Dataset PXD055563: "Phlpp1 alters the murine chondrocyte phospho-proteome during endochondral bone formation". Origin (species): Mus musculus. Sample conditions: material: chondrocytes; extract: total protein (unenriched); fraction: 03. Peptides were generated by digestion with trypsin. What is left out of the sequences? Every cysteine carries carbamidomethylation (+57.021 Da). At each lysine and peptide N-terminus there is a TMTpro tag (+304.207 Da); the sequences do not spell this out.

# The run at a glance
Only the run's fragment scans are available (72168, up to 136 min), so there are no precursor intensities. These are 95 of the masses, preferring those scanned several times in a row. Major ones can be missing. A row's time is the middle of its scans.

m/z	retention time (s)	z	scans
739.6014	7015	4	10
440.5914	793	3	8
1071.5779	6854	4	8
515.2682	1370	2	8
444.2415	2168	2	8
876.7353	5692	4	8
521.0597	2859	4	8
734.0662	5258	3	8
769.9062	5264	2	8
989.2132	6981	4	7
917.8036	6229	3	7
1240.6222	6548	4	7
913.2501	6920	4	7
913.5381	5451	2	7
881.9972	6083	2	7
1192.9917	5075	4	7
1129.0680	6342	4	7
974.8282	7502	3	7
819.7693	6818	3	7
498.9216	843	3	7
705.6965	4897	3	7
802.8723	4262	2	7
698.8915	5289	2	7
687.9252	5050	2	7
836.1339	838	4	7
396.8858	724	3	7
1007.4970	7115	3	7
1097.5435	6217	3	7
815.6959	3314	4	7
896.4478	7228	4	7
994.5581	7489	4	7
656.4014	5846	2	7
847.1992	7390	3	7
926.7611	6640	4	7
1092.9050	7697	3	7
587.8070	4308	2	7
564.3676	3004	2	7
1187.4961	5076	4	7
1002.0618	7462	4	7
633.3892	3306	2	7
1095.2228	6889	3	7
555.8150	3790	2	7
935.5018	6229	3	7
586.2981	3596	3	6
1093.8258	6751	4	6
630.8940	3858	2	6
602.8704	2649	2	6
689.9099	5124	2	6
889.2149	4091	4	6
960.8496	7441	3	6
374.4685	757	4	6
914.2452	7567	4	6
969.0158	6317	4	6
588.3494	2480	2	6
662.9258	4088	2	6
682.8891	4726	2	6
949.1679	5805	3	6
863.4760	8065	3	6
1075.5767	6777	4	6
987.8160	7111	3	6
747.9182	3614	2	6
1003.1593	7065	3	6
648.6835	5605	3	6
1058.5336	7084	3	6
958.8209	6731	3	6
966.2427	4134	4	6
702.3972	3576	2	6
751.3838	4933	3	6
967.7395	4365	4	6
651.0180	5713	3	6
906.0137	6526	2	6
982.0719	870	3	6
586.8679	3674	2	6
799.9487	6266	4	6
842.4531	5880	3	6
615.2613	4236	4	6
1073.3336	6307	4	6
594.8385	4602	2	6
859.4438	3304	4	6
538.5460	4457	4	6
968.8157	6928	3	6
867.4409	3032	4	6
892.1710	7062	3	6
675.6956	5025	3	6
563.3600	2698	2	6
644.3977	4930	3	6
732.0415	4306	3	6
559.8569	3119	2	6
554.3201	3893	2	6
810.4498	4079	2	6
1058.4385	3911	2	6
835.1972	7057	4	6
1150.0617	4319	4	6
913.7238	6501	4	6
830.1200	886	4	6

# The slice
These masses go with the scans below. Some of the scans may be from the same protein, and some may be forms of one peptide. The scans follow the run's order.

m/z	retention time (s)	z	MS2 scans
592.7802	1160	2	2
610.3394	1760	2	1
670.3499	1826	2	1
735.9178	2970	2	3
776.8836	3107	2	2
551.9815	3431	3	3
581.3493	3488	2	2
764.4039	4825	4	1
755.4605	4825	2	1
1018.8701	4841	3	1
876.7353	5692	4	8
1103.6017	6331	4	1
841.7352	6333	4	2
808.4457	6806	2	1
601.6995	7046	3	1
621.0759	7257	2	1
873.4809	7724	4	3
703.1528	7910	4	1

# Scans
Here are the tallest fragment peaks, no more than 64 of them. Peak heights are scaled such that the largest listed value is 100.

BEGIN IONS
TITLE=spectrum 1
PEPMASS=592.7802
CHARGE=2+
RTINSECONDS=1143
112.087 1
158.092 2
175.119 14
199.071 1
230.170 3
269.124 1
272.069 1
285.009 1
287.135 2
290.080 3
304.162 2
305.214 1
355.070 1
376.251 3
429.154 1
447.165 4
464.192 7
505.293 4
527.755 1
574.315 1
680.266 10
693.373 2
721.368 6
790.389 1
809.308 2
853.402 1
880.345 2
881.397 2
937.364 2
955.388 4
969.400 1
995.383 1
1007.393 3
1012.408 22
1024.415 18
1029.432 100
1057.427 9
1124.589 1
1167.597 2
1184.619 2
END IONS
Sequence: AESECER
Probability: 0.99
Fragment assignments: 175.119 y1 | 680.266 y5 | 464.192 y3 | 721.368 b4 | 505.293 b2 | 447.165 y3-NH3 | 376.251 b1 | 809.308 y6 | 158.092 y1-NH3 | 304.162 y2 | 287.135 y2-NH3 | 881.397 b5 | 693.373 a4 | 112.087 imm R-NH3 | 574.315 b3-H2O | 853.402 a5 | 305.214 whole tag

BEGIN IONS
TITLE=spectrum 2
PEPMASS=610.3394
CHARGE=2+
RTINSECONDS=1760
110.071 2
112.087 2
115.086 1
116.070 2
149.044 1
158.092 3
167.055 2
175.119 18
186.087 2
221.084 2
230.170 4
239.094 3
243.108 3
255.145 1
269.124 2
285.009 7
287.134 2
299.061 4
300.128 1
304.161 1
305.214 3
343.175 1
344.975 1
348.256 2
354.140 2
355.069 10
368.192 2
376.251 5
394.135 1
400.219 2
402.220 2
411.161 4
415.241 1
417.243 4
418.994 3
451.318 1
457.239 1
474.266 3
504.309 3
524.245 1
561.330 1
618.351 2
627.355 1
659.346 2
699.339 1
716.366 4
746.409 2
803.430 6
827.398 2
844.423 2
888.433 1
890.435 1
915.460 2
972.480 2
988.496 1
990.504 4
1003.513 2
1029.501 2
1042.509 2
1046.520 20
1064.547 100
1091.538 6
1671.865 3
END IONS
Sequence: AQGGQGLER
Probability: 0.99
Fragment assignments: 175.119 y1 | 803.430 b6 | 376.251 b1 | 716.366 y7 | 417.243 y3 | 504.309 b2 | 305.214 whole tag | 158.092 y1-NH3 | 243.108 internal-QGG | 474.266 y4 | 844.423 y8 | 348.256 a1 | 618.351 b4 | 746.409 b5 | 827.398 y8-NH3 | 287.134 y2-NH3 | 112.087 imm R-NH3 | 659.346 y6 | 400.219 y3-NH3 | 300.128 internal-GGQG | 457.239 y4-NH3 | 699.339 y7-NH3 | 561.330 b3 | 304.161 y2

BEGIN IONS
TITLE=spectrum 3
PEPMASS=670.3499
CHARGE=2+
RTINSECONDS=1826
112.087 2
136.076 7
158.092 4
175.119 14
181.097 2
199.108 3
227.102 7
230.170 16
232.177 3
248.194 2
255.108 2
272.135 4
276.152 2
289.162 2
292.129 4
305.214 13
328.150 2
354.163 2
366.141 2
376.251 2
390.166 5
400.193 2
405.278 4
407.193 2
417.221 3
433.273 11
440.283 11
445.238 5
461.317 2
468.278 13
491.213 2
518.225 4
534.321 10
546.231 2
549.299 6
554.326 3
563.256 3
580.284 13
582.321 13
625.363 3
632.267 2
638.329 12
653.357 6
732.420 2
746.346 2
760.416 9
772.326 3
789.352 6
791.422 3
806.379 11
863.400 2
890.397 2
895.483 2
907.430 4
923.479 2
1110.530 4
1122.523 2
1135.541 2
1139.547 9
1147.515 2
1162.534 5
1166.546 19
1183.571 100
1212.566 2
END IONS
Sequence: QTPEYQNR
Probability: 0.99
Fragment assignments: 175.119 y1 | 305.214 whole tag | 580.284 y4 | 433.273 b1 | 806.379 y6 | 534.321 b2 | 760.416 b4 | 136.076 imm Y | 789.352 y6-NH3 | 390.166 internal-PEY | 518.225 internal-PEYQ | 158.092 y1-NH3 | 907.430 y7 | 272.135 y2-NH3 | 405.278 a1 | 417.221 y3 | 563.256 y4-NH3 | 289.162 y2 | 112.087 imm R-NH3 | 732.420 a4 | 400.193 y3-NH3 | 923.479 b5 | 632.267 internal-PEYQN | 328.150 internal-TPE | 491.213 internal-TPEY | 895.483 a5 | 890.397 y7-NH3

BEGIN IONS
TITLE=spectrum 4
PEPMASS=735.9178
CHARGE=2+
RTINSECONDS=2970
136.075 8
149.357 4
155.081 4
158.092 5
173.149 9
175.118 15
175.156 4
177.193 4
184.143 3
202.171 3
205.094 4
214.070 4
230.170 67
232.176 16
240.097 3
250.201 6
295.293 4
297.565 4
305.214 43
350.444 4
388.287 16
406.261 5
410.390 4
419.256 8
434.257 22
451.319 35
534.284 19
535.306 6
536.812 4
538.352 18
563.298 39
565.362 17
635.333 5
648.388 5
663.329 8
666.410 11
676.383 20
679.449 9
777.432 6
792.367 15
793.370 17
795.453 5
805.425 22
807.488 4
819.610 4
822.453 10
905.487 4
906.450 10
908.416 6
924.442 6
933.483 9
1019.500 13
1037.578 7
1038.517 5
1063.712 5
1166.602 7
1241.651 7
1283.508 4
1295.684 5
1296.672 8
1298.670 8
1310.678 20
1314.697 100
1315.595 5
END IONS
Sequence: EELEQSK
Probability: 0.99
Fragment assignments: 305.214 whole tag | 563.298 b2 | 451.319 y1 | 434.257 b1 | 805.425 b4 | 676.383 b3 | 538.352 y2 | 666.410 y3 | 933.483 b5 | 1037.578 y6 | 535.306 a2 | 777.432 a4 | 648.388 a3 | 406.261 a1 | 795.453 y4 | 905.487 a5
Probably co-isolated: NDEELNK (2+), giving 534.284 b2 | 565.362 y2 | 663.329 b3 | 792.367 b4 | 807.488 y4 | 1019.500 b6

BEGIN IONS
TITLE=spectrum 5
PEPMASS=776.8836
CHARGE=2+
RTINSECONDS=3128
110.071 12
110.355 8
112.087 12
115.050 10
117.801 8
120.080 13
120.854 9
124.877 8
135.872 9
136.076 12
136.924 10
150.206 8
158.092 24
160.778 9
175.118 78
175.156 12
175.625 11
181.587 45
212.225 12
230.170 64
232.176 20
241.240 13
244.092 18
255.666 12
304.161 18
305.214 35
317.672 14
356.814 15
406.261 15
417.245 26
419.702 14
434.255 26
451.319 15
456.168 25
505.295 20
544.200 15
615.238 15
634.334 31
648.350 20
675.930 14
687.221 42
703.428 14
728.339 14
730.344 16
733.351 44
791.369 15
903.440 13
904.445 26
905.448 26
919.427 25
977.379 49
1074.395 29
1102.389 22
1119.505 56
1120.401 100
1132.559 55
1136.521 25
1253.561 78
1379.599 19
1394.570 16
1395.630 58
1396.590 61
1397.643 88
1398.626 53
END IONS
Sequence: EAEQMGGELER
Probability: 0.99
Fragment assignments: 175.118 y1 | 1119.505 y10 | 305.214 whole tag | 634.334 b3 | 434.255 b1 | 417.245 y3 | 919.427 y8 | 1136.521 b8 | 158.092 y1-NH3 | 505.295 b2 | 304.161 y2 | 244.092 internal-GGE | 791.369 y7 | 406.261 a1 | 112.087 imm R-NH3

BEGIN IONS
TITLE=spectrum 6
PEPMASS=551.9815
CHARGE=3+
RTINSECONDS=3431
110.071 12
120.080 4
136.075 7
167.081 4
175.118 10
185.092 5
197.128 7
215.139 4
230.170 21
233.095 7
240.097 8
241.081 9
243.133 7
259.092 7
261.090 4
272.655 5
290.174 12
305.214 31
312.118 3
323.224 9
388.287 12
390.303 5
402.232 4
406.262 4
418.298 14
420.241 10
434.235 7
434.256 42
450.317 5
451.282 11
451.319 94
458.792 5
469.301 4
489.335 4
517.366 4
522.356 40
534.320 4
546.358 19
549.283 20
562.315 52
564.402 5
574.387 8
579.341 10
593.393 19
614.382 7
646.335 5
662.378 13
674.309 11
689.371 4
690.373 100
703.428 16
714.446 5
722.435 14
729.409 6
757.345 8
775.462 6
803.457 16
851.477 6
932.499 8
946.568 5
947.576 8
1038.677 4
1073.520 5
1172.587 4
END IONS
Sequence: EQQLEEAAK
Probability: 0.99
Fragment assignments: 690.373 b3 | 451.319 y1 | 562.315 b2 | 434.256 b1 | 522.356 y2 | 305.214 whole tag | 593.393 y3 | 803.457 b4 | 722.435 y4 | 662.378 a3 | 241.081 internal-EE-H2O | 932.499 b5 | 243.133 internal-LE | 259.092 internal-EE | 775.462 a4 | 851.477 y5 | 534.320 a2 | 406.262 a1 | 215.139 internal-LE-CO

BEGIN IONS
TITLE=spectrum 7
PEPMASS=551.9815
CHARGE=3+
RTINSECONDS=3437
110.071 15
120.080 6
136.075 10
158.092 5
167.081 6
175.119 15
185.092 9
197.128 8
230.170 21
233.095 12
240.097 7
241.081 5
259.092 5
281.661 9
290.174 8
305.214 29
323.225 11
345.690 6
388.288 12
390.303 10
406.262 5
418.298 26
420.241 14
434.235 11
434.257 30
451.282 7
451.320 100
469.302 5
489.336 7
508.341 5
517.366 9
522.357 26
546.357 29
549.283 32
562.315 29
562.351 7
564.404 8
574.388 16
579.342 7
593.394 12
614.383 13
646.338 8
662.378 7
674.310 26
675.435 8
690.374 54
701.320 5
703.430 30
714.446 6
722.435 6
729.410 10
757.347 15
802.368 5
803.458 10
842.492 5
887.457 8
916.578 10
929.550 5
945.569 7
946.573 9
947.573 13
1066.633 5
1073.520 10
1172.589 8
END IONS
Same precursor as scan 6 and at about the same time. Shared peaks include that scan's b1, b2, b3, b4, y1, y2, y3 and y4.
Sequence: EQQLEEAAK
Probability: 0.99
Fragment assignments: 451.320 y1 | 690.374 b3 | 434.257 b1 | 305.214 whole tag | 562.315 b2 | 522.357 y2 | 593.394 y3 | 803.458 b4 | 662.378 a3 | 722.435 y4 | 406.262 a1

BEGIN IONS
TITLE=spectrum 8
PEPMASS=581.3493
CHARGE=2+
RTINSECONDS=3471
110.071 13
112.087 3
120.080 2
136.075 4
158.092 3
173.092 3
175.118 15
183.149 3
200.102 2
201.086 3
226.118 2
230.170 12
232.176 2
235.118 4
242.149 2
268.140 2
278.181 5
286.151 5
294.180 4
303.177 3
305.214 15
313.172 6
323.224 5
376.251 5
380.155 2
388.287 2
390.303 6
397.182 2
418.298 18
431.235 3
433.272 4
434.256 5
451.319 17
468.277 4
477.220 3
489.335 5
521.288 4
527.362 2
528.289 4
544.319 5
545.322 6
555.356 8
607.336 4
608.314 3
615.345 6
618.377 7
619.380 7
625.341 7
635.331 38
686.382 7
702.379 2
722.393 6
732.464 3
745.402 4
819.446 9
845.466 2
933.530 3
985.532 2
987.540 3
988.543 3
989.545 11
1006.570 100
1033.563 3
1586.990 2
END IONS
Sequence: IAELQQR
Probability: 0.99
Fragment assignments: 418.298 b1 | 305.214 whole tag | 175.118 y1 | 618.377 b3 | 390.303 a1 | 286.151 y2-NH3 | 544.319 y4 | 489.335 b2 | 158.092 y1-NH3 | 431.235 y3 | 112.087 imm R-NH3 | 303.177 y2

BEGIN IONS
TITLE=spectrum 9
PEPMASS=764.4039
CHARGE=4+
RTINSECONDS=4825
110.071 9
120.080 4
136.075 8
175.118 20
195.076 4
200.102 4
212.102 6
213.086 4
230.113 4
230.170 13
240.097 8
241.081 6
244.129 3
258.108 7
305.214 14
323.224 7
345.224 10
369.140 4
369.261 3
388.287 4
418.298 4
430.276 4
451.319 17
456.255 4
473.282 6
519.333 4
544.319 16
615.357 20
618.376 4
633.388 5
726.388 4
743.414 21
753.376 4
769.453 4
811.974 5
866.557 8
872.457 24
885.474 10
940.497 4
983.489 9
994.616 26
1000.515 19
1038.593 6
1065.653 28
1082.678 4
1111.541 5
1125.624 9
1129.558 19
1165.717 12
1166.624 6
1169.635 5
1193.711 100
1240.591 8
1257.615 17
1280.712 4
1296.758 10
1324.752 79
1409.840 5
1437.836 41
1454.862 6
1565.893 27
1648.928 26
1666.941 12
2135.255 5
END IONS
Sequence: KEQAQMLQTMQEQEQAAQGLR
Probability: 0.99
Fragment assignments: 1193.711 b5 | 1324.752 b6 | 1437.836 b7 | 1065.653 b4 | 1565.893 b8 | 1648.928 b9-H2O | 994.616 b3 | 872.457 y8 | 743.414 y7 | 175.118 y1 | 615.357 y6 | 1000.515 y9 | 1129.558 y10 | 1257.615 y11 | 544.319 y5 | 305.214 whole tag | 1666.941 b9 | 1165.717 a5 | 345.224 y3 | 1296.758 a6 | 983.489 y9-NH3 | 1240.591 y11-NH3 | 866.557 b2 | 240.097 internal-EQ-H2O | 258.108 internal-EQ | 212.102 internal-QT-H2O | 473.282 y4 | 1111.541 y10-H2O | 1409.840 a7 | 726.388 y7-NH3 | 456.255 y4-NH3 | 230.113 internal-QT | 200.102 internal-QA | 369.261 b1++

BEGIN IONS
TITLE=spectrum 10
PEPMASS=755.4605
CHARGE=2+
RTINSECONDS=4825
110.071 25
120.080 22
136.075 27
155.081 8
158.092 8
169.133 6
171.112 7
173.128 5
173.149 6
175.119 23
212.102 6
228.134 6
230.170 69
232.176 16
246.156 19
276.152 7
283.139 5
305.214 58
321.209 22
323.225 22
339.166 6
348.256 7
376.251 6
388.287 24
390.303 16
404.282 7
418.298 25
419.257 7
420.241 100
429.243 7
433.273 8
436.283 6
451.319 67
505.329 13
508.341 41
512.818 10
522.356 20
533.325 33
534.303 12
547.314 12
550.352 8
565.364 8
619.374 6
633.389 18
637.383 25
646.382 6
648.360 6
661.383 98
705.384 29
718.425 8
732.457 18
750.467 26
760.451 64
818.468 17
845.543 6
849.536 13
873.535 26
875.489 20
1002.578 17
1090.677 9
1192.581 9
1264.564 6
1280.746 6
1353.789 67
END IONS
Sequence: DIQVLEGK
Probability: 0.99
Fragment assignments: 420.241 b1 | 661.383 b3 | 451.319 y1 | 760.451 b4 | 305.214 whole tag | 508.341 y2 | 533.325 b2 | 750.467 y4 | 873.535 b5 | 637.383 y3 | 633.389 a3 | 732.457 y4-H2O | 1002.578 b6 | 849.536 y5 | 505.329 a2 | 1090.677 y7 | 619.374 y3-H2O | 228.134 internal-QV | 845.543 a5

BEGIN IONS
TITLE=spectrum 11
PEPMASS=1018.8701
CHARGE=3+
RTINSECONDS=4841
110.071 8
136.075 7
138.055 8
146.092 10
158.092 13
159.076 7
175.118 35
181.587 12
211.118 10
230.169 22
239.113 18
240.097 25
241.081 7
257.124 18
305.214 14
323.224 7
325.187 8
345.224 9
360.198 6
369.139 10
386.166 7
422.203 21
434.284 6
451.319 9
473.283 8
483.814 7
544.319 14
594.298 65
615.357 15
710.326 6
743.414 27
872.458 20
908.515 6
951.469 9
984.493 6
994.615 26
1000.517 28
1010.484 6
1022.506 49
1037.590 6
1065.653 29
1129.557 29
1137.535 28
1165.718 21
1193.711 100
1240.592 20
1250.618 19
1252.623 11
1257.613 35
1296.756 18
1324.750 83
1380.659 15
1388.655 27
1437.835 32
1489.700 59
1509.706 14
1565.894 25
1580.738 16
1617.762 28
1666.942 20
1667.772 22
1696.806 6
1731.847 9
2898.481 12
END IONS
The same neutral mass as scan 9, at another charge and at about the same time. Recurring here: scan 9's y4, y5, y6, y7, y8, y9, y10 and y11.
Sequence: KEQAQMLQTMQEQEQAAQGLR
Probability: 0.99
Fragment assignments: 1193.711 b5 | 1324.750 b6 | 1489.700 y13 | 1257.613 y11 | 175.118 y1 | 1437.835 b7 | 1129.557 y10 | 1065.653 b4 | 1000.517 y9 | 1617.762 y14 | 1388.655 y12 | 743.414 y7 | 994.615 b3 | 1565.894 b8 | 1165.718 a5 | 872.458 y8 | 1240.592 y11-NH3 | 1666.942 b9 | 257.124 internal-AQG | 1296.756 a6 | 615.357 y6 | 305.214 whole tag | 544.319 y5 | 158.092 y1-NH3 | 345.224 y3 | 473.283 y4 | 386.166 internal-QEQ

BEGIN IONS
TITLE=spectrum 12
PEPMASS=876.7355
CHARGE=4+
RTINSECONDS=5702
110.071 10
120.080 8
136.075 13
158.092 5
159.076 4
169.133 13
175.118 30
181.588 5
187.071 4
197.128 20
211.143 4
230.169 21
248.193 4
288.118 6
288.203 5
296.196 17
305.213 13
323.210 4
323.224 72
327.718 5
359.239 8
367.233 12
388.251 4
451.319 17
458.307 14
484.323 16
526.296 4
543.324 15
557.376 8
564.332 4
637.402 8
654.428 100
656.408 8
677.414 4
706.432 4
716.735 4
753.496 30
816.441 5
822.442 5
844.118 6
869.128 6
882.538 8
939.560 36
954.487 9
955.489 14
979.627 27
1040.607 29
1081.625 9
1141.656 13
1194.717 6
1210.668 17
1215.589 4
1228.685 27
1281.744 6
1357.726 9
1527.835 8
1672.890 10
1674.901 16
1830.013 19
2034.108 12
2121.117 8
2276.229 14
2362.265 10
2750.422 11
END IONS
Sequence: VIHSLAEGAERPAEISEPRDSAGLLDPVLR with an M+2 precursor
Probability: 0.60
Fragment assignments: 654.428 b3 | 175.118 y1 | 1040.607 y10 | 484.323 y4 | 305.213 whole tag | 110.071 imm H | 882.538 y8 | 158.092 y1-NH3 | 288.203 y2 | 327.718 b3++

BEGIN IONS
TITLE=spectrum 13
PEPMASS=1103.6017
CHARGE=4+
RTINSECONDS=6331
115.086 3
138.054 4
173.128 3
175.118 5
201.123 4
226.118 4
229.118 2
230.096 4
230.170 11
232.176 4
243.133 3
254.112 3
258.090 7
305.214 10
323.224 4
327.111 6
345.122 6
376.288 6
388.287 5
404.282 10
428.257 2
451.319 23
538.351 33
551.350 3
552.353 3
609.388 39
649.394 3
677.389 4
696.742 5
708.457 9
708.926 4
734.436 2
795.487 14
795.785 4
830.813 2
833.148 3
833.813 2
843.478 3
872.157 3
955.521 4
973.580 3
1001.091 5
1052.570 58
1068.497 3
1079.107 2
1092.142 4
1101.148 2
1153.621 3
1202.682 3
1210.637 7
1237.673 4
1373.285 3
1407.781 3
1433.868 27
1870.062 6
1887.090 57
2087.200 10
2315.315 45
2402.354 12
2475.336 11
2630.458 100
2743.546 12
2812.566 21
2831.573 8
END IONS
Sequence: SREPQVKPQLDLSIDSLDLSLEEGTPCSVASK
Probability: 0.99
Fragment assignments: 2630.458 b18 | 1052.570 y7 | 1887.090 b11 | 2315.315 b15 | 609.388 y3 | 538.351 y2 | 1433.868 b7 | 451.319 y1 | 2812.566 b20-H2O | 795.487 y5 | 2743.546 b19 | 2402.354 b16 | 305.214 whole tag | 2087.200 b13 | 708.457 y4 | 258.090 internal-PC | 1210.637 y9 | 345.122 internal-PCS | 327.111 internal-PCS-H2O | 1870.062 b11-NH3 | 708.926 b7-NH3++ | 677.389 b3 | 201.123 internal-LS | 1092.142 b14-NH3++ | 230.096 internal-PC-CO | 226.118 internal-PQ | 955.521 y6 | 173.128 internal-LS-CO | 1153.621 y8 | 649.394 a3 | 243.133 internal-LE | 229.118 internal-LD

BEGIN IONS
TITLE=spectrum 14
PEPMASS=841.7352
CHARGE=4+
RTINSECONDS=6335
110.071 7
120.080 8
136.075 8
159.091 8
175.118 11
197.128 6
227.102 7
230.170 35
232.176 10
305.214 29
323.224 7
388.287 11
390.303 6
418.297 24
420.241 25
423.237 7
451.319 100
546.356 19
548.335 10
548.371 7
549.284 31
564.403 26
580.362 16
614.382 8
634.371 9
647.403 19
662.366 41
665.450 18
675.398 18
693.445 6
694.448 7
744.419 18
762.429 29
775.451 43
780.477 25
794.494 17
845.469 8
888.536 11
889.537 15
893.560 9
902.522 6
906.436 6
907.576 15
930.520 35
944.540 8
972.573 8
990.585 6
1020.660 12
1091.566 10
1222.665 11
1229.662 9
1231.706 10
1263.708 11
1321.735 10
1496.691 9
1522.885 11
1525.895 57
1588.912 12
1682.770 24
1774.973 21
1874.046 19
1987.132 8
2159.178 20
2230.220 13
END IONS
Sequence: LQESPAPEKGEVLGDALQLDTLK
Probability: 0.99
Fragment assignments: 451.319 y1 | 930.520 b6 | 762.429 b4 | 305.214 whole tag | 564.403 y2 | 780.477 y4 | 418.297 b1 | 1774.973 b11 | 2159.178 b15 | 647.403 a3 | 1874.046 b12 | 546.356 b2 | 744.419 b4-H2O | 675.398 b3 | 665.450 y3 | 2230.220 b16 | 1588.912 b9 | 893.560 y5 | 944.540 internal-PEKGEV | 845.469 internal-PEKGE | 1987.132 b13 | 227.102 internal-PE | 390.303 a1 | 902.522 a6
Probably co-isolated: TAAVWEEIVGESNDKLR (3+), giving 175.118 y1 | 548.335 b3 | 1091.566 b7 | 1222.665 y8 | 1321.735 y9

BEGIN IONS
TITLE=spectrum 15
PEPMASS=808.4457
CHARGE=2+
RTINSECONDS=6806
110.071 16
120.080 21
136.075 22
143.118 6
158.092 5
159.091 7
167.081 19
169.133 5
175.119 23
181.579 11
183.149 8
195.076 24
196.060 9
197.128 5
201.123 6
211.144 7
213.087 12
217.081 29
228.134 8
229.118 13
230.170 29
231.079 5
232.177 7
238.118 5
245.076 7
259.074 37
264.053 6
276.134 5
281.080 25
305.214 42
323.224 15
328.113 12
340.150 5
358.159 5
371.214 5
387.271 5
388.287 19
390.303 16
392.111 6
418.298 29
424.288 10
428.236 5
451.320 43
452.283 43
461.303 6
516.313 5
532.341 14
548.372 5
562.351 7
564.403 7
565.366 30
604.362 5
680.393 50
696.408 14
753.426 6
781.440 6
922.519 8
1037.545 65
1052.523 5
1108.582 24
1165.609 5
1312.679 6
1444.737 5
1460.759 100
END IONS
Sequence: FLMFQEEVLR
Probability: 0.80
Fragment assignments: 452.283 b1 | 305.214 whole tag | 565.366 b2 | 175.119 y1 | 120.080 imm F | 696.408 b3 | 424.288 a1 | 158.092 y1-NH3 | 387.271 y3 | 516.313 y4

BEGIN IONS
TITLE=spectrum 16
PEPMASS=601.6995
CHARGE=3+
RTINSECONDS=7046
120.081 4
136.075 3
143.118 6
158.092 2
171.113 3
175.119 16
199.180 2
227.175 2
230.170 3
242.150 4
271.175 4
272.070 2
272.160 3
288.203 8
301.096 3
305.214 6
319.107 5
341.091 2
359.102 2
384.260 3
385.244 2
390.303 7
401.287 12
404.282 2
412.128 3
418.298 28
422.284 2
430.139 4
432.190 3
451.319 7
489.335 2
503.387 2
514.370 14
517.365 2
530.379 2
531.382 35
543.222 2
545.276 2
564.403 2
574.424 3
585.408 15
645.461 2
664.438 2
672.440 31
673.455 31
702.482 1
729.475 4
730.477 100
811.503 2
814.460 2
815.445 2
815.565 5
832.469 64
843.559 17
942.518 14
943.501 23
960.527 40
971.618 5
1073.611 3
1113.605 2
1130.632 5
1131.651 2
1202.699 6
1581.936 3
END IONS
Sequence: LLAAGLQCSALLLR
Probability: 0.99
Fragment assignments: 730.477 b5 | 832.469 y7 | 960.527 y8 | 531.382 b2 | 673.455 b4 | 672.440 y6 | 418.298 b1 | 943.501 y8-NH3 | 843.559 b6 | 175.119 y1 | 585.408 y5 | 942.518 y8-H2O | 514.370 y4 | 401.287 y3 | 288.203 y2 | 390.303 a1 | 143.118 internal-GL-CO | 305.214 whole tag | 815.565 a6 | 1130.632 y10 | 319.107 internal-CSA | 971.618 b7 | 271.175 y2-NH3 | 242.150 internal-LQ | 272.160 internal-SAL | 432.190 internal-CSAL | 384.260 y3-NH3 | 574.424 a3 | 1073.611 y9 | 171.113 internal-GL | 301.096 internal-CSA-H2O | 815.445 y7-NH3 | 503.387 a2 | 227.175 internal-LL | 645.461 a4 | 814.460 y7-H2O | 199.180 internal-LL-CO | 1131.651 b8 | 158.092 y1-NH3 | 1113.605 y10-NH3 | 385.244 internal-SALL | 702.482 a5

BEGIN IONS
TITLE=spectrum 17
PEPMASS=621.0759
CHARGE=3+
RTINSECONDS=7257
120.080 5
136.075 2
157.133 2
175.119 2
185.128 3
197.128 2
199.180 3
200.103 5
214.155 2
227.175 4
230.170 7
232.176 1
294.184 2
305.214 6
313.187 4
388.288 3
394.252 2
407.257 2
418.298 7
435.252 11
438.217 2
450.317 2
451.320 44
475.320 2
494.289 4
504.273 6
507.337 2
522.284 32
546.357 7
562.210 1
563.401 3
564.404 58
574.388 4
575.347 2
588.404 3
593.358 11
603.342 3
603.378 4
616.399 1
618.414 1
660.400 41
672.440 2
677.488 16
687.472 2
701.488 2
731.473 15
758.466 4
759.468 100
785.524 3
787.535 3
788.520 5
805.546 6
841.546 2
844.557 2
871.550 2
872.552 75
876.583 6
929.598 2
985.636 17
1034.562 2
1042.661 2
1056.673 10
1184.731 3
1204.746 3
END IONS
Sequence: LQGGVLLAQILK
Probability: 0.99
Fragment assignments: 759.468 b5 | 872.552 b6 | 564.404 y2 | 451.320 y1 | 660.400 b4 | 985.636 b7 | 677.488 y3 | 731.473 a5 | 1056.673 b8 | 546.357 b2 | 418.298 b1 | 805.546 y4 | 876.583 y5 | 305.214 whole tag | 200.103 internal-AQ | 788.520 y4-NH3 | 603.378 b3 | 313.187 internal-LAQ | 227.175 internal-LL | 787.535 y4-H2O | 1184.731 b9 | 185.128 internal-LA | 199.180 internal-LL-CO | 844.557 a6 | 157.133 internal-LA-CO

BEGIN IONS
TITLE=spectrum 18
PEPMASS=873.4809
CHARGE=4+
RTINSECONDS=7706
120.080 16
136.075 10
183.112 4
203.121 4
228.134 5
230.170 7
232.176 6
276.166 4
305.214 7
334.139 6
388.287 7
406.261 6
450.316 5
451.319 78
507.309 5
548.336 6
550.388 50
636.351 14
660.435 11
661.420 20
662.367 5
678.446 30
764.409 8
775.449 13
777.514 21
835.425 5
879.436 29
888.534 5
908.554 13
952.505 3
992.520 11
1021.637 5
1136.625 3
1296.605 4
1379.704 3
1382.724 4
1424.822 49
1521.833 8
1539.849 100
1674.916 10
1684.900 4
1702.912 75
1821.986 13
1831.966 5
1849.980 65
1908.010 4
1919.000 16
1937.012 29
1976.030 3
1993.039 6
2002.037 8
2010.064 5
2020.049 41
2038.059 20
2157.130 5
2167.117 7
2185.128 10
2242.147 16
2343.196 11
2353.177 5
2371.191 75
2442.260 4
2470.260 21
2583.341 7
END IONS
Sequence: TTEQDLKDYFSTFGEVLMVQVK
Probability: 0.99
Fragment assignments: 1539.849 b8 | 451.319 y1 | 2371.191 b15 | 1702.912 b9 | 1849.980 b10 | 550.388 y2 | 1424.822 b7 | 2020.049 b12-H2O | 678.446 y3 | 879.436 b5 | 1937.012 b11 | 2470.260 b16 | 777.514 y4 | 2038.059 b12 | 661.420 y3-NH3 | 1919.000 b11-H2O | 2242.147 b14 | 120.080 imm F | 636.351 b3 | 1821.986 a10 | 908.554 y5 | 2343.196 a15 | 992.520 b6 | 660.435 y3-H2O | 2185.128 b13 | 136.075 imm Y | 1674.916 a9 | 1521.833 b8-H2O | 764.409 b4 | 2167.117 b13-H2O | 305.214 whole tag | 2583.341 b17 | 406.261 b1 | 548.336 internal-KD | 334.139 internal-FGE | 228.134 internal-VQ | 2010.064 a12 | 1021.637 y6 | 2353.177 b15-H2O | 1831.966 b10-H2O | 507.309 b2 | 2157.130 a13 | 2442.260 a16 | 1684.900 b9-H2O

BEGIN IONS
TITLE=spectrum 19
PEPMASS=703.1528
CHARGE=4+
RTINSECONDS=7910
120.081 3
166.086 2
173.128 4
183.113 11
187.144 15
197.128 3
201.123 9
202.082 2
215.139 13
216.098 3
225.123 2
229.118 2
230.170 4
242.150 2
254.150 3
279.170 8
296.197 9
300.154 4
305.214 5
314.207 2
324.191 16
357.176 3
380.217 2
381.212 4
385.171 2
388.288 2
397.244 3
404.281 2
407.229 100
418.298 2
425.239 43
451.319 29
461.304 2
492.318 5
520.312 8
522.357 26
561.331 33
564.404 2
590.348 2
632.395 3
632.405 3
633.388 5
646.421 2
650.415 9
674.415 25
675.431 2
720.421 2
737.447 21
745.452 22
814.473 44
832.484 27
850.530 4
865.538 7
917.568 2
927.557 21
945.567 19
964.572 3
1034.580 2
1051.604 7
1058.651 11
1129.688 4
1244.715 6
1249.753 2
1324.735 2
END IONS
Sequence: QQLASLIADLQSSVSNLSQAK
Probability: 0.99
Fragment assignments: 814.473 b5-H2O | 561.331 b2 | 451.319 y1 | 832.484 b5 | 522.357 y2 | 674.415 b3 | 745.452 b4 | 927.557 b6-H2O | 737.447 y4 | 945.567 b6 | 1058.651 b7 | 183.113 internal-SL-H2O | 650.415 y3 | 296.197 internal-SLI-H2O | 201.123 internal-SL | 1051.604 y7 | 1244.715 b9 | 633.388 y3-NH3 | 305.214 whole tag | 1129.688 b8 | 300.154 internal-IAD | 850.530 y5 | 173.128 internal-SL-CO | 964.572 y6 | 357.176 internal-DLQ | 216.098 internal-QS | 632.405 y3-H2O | 242.150 internal-QL | 917.568 a6 | 202.082 internal-SN | 720.421 y4-NH3 | 646.421 a3 | 229.118 internal-DL | 314.207 internal-SLI | 1324.735 y10 | 1034.580 y7-NH3

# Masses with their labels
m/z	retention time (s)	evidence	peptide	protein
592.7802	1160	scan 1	AESECER	Numa1
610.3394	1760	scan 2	AQGGQGLER	Csad
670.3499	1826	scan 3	QTPEYQNR	Acp2
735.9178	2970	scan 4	EELEQSK	Numa1
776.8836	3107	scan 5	EAEQMGGELER	Numa1
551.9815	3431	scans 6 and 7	EQQLEEAAK	Numa1
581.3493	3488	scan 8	IAELQQR	Numa1
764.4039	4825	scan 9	KEQAQMLQTMQEQEQAAQGLR	Numa1
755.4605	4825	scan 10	DIQVLEGK	Nudcd1
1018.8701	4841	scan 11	KEQAQMLQTMQEQEQAAQGLR	Numa1
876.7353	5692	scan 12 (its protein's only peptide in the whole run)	VIHSLAEGAERPAEISEPRDSAGLLDPVLR with an M+2 precursor (uncertain)	Mrpl4, if the peptide is right (rests on one peptide)
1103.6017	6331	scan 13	SREPQVKPQLDLSIDSLDLSLEEGTPCSVASK	Numa1
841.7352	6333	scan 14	LQESPAPEKGEVLGDALQLDTLK	Numa1
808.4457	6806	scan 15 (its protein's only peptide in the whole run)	FLMFQEEVLR (uncertain)	Ascc1, if the peptide is right (rests on one peptide)
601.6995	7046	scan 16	LLAAGLQCSALLLR	Csad
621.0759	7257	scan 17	LQGGVLLAQILK	Acp2
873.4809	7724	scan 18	TTEQDLKDYFSTFGEVLMVQVK	Tardbp
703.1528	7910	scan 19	QQLASLIADLQSSVSNLSQAK	Numa1

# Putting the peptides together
- Scans 1, 4, 5, 6, 7, 8, 9, 11, 13, 14 and 19: 9 peptides of Nuclear mitotic apparatus protein 1 (Numa1, E9Q7G0). These scans cover residues 395-417, 460-480, 524-544, 558-566, 793-799, 960-970, 1379-1385, 1691-1722 and 1902-1908 of its 2094 residues.
- Scans 2 and 16: 2 peptides of Cysteine sulfinic acid decarboxylase (Csad, Q9DBE0). These scans cover residues 306-319 and 371-379 of its 493 residues.
- Scans 3 and 17: 2 peptides of Lysosomal acid phosphatase (Acp2, P24638). These scans cover residues 171-178 and 255-266 of its 423 residues.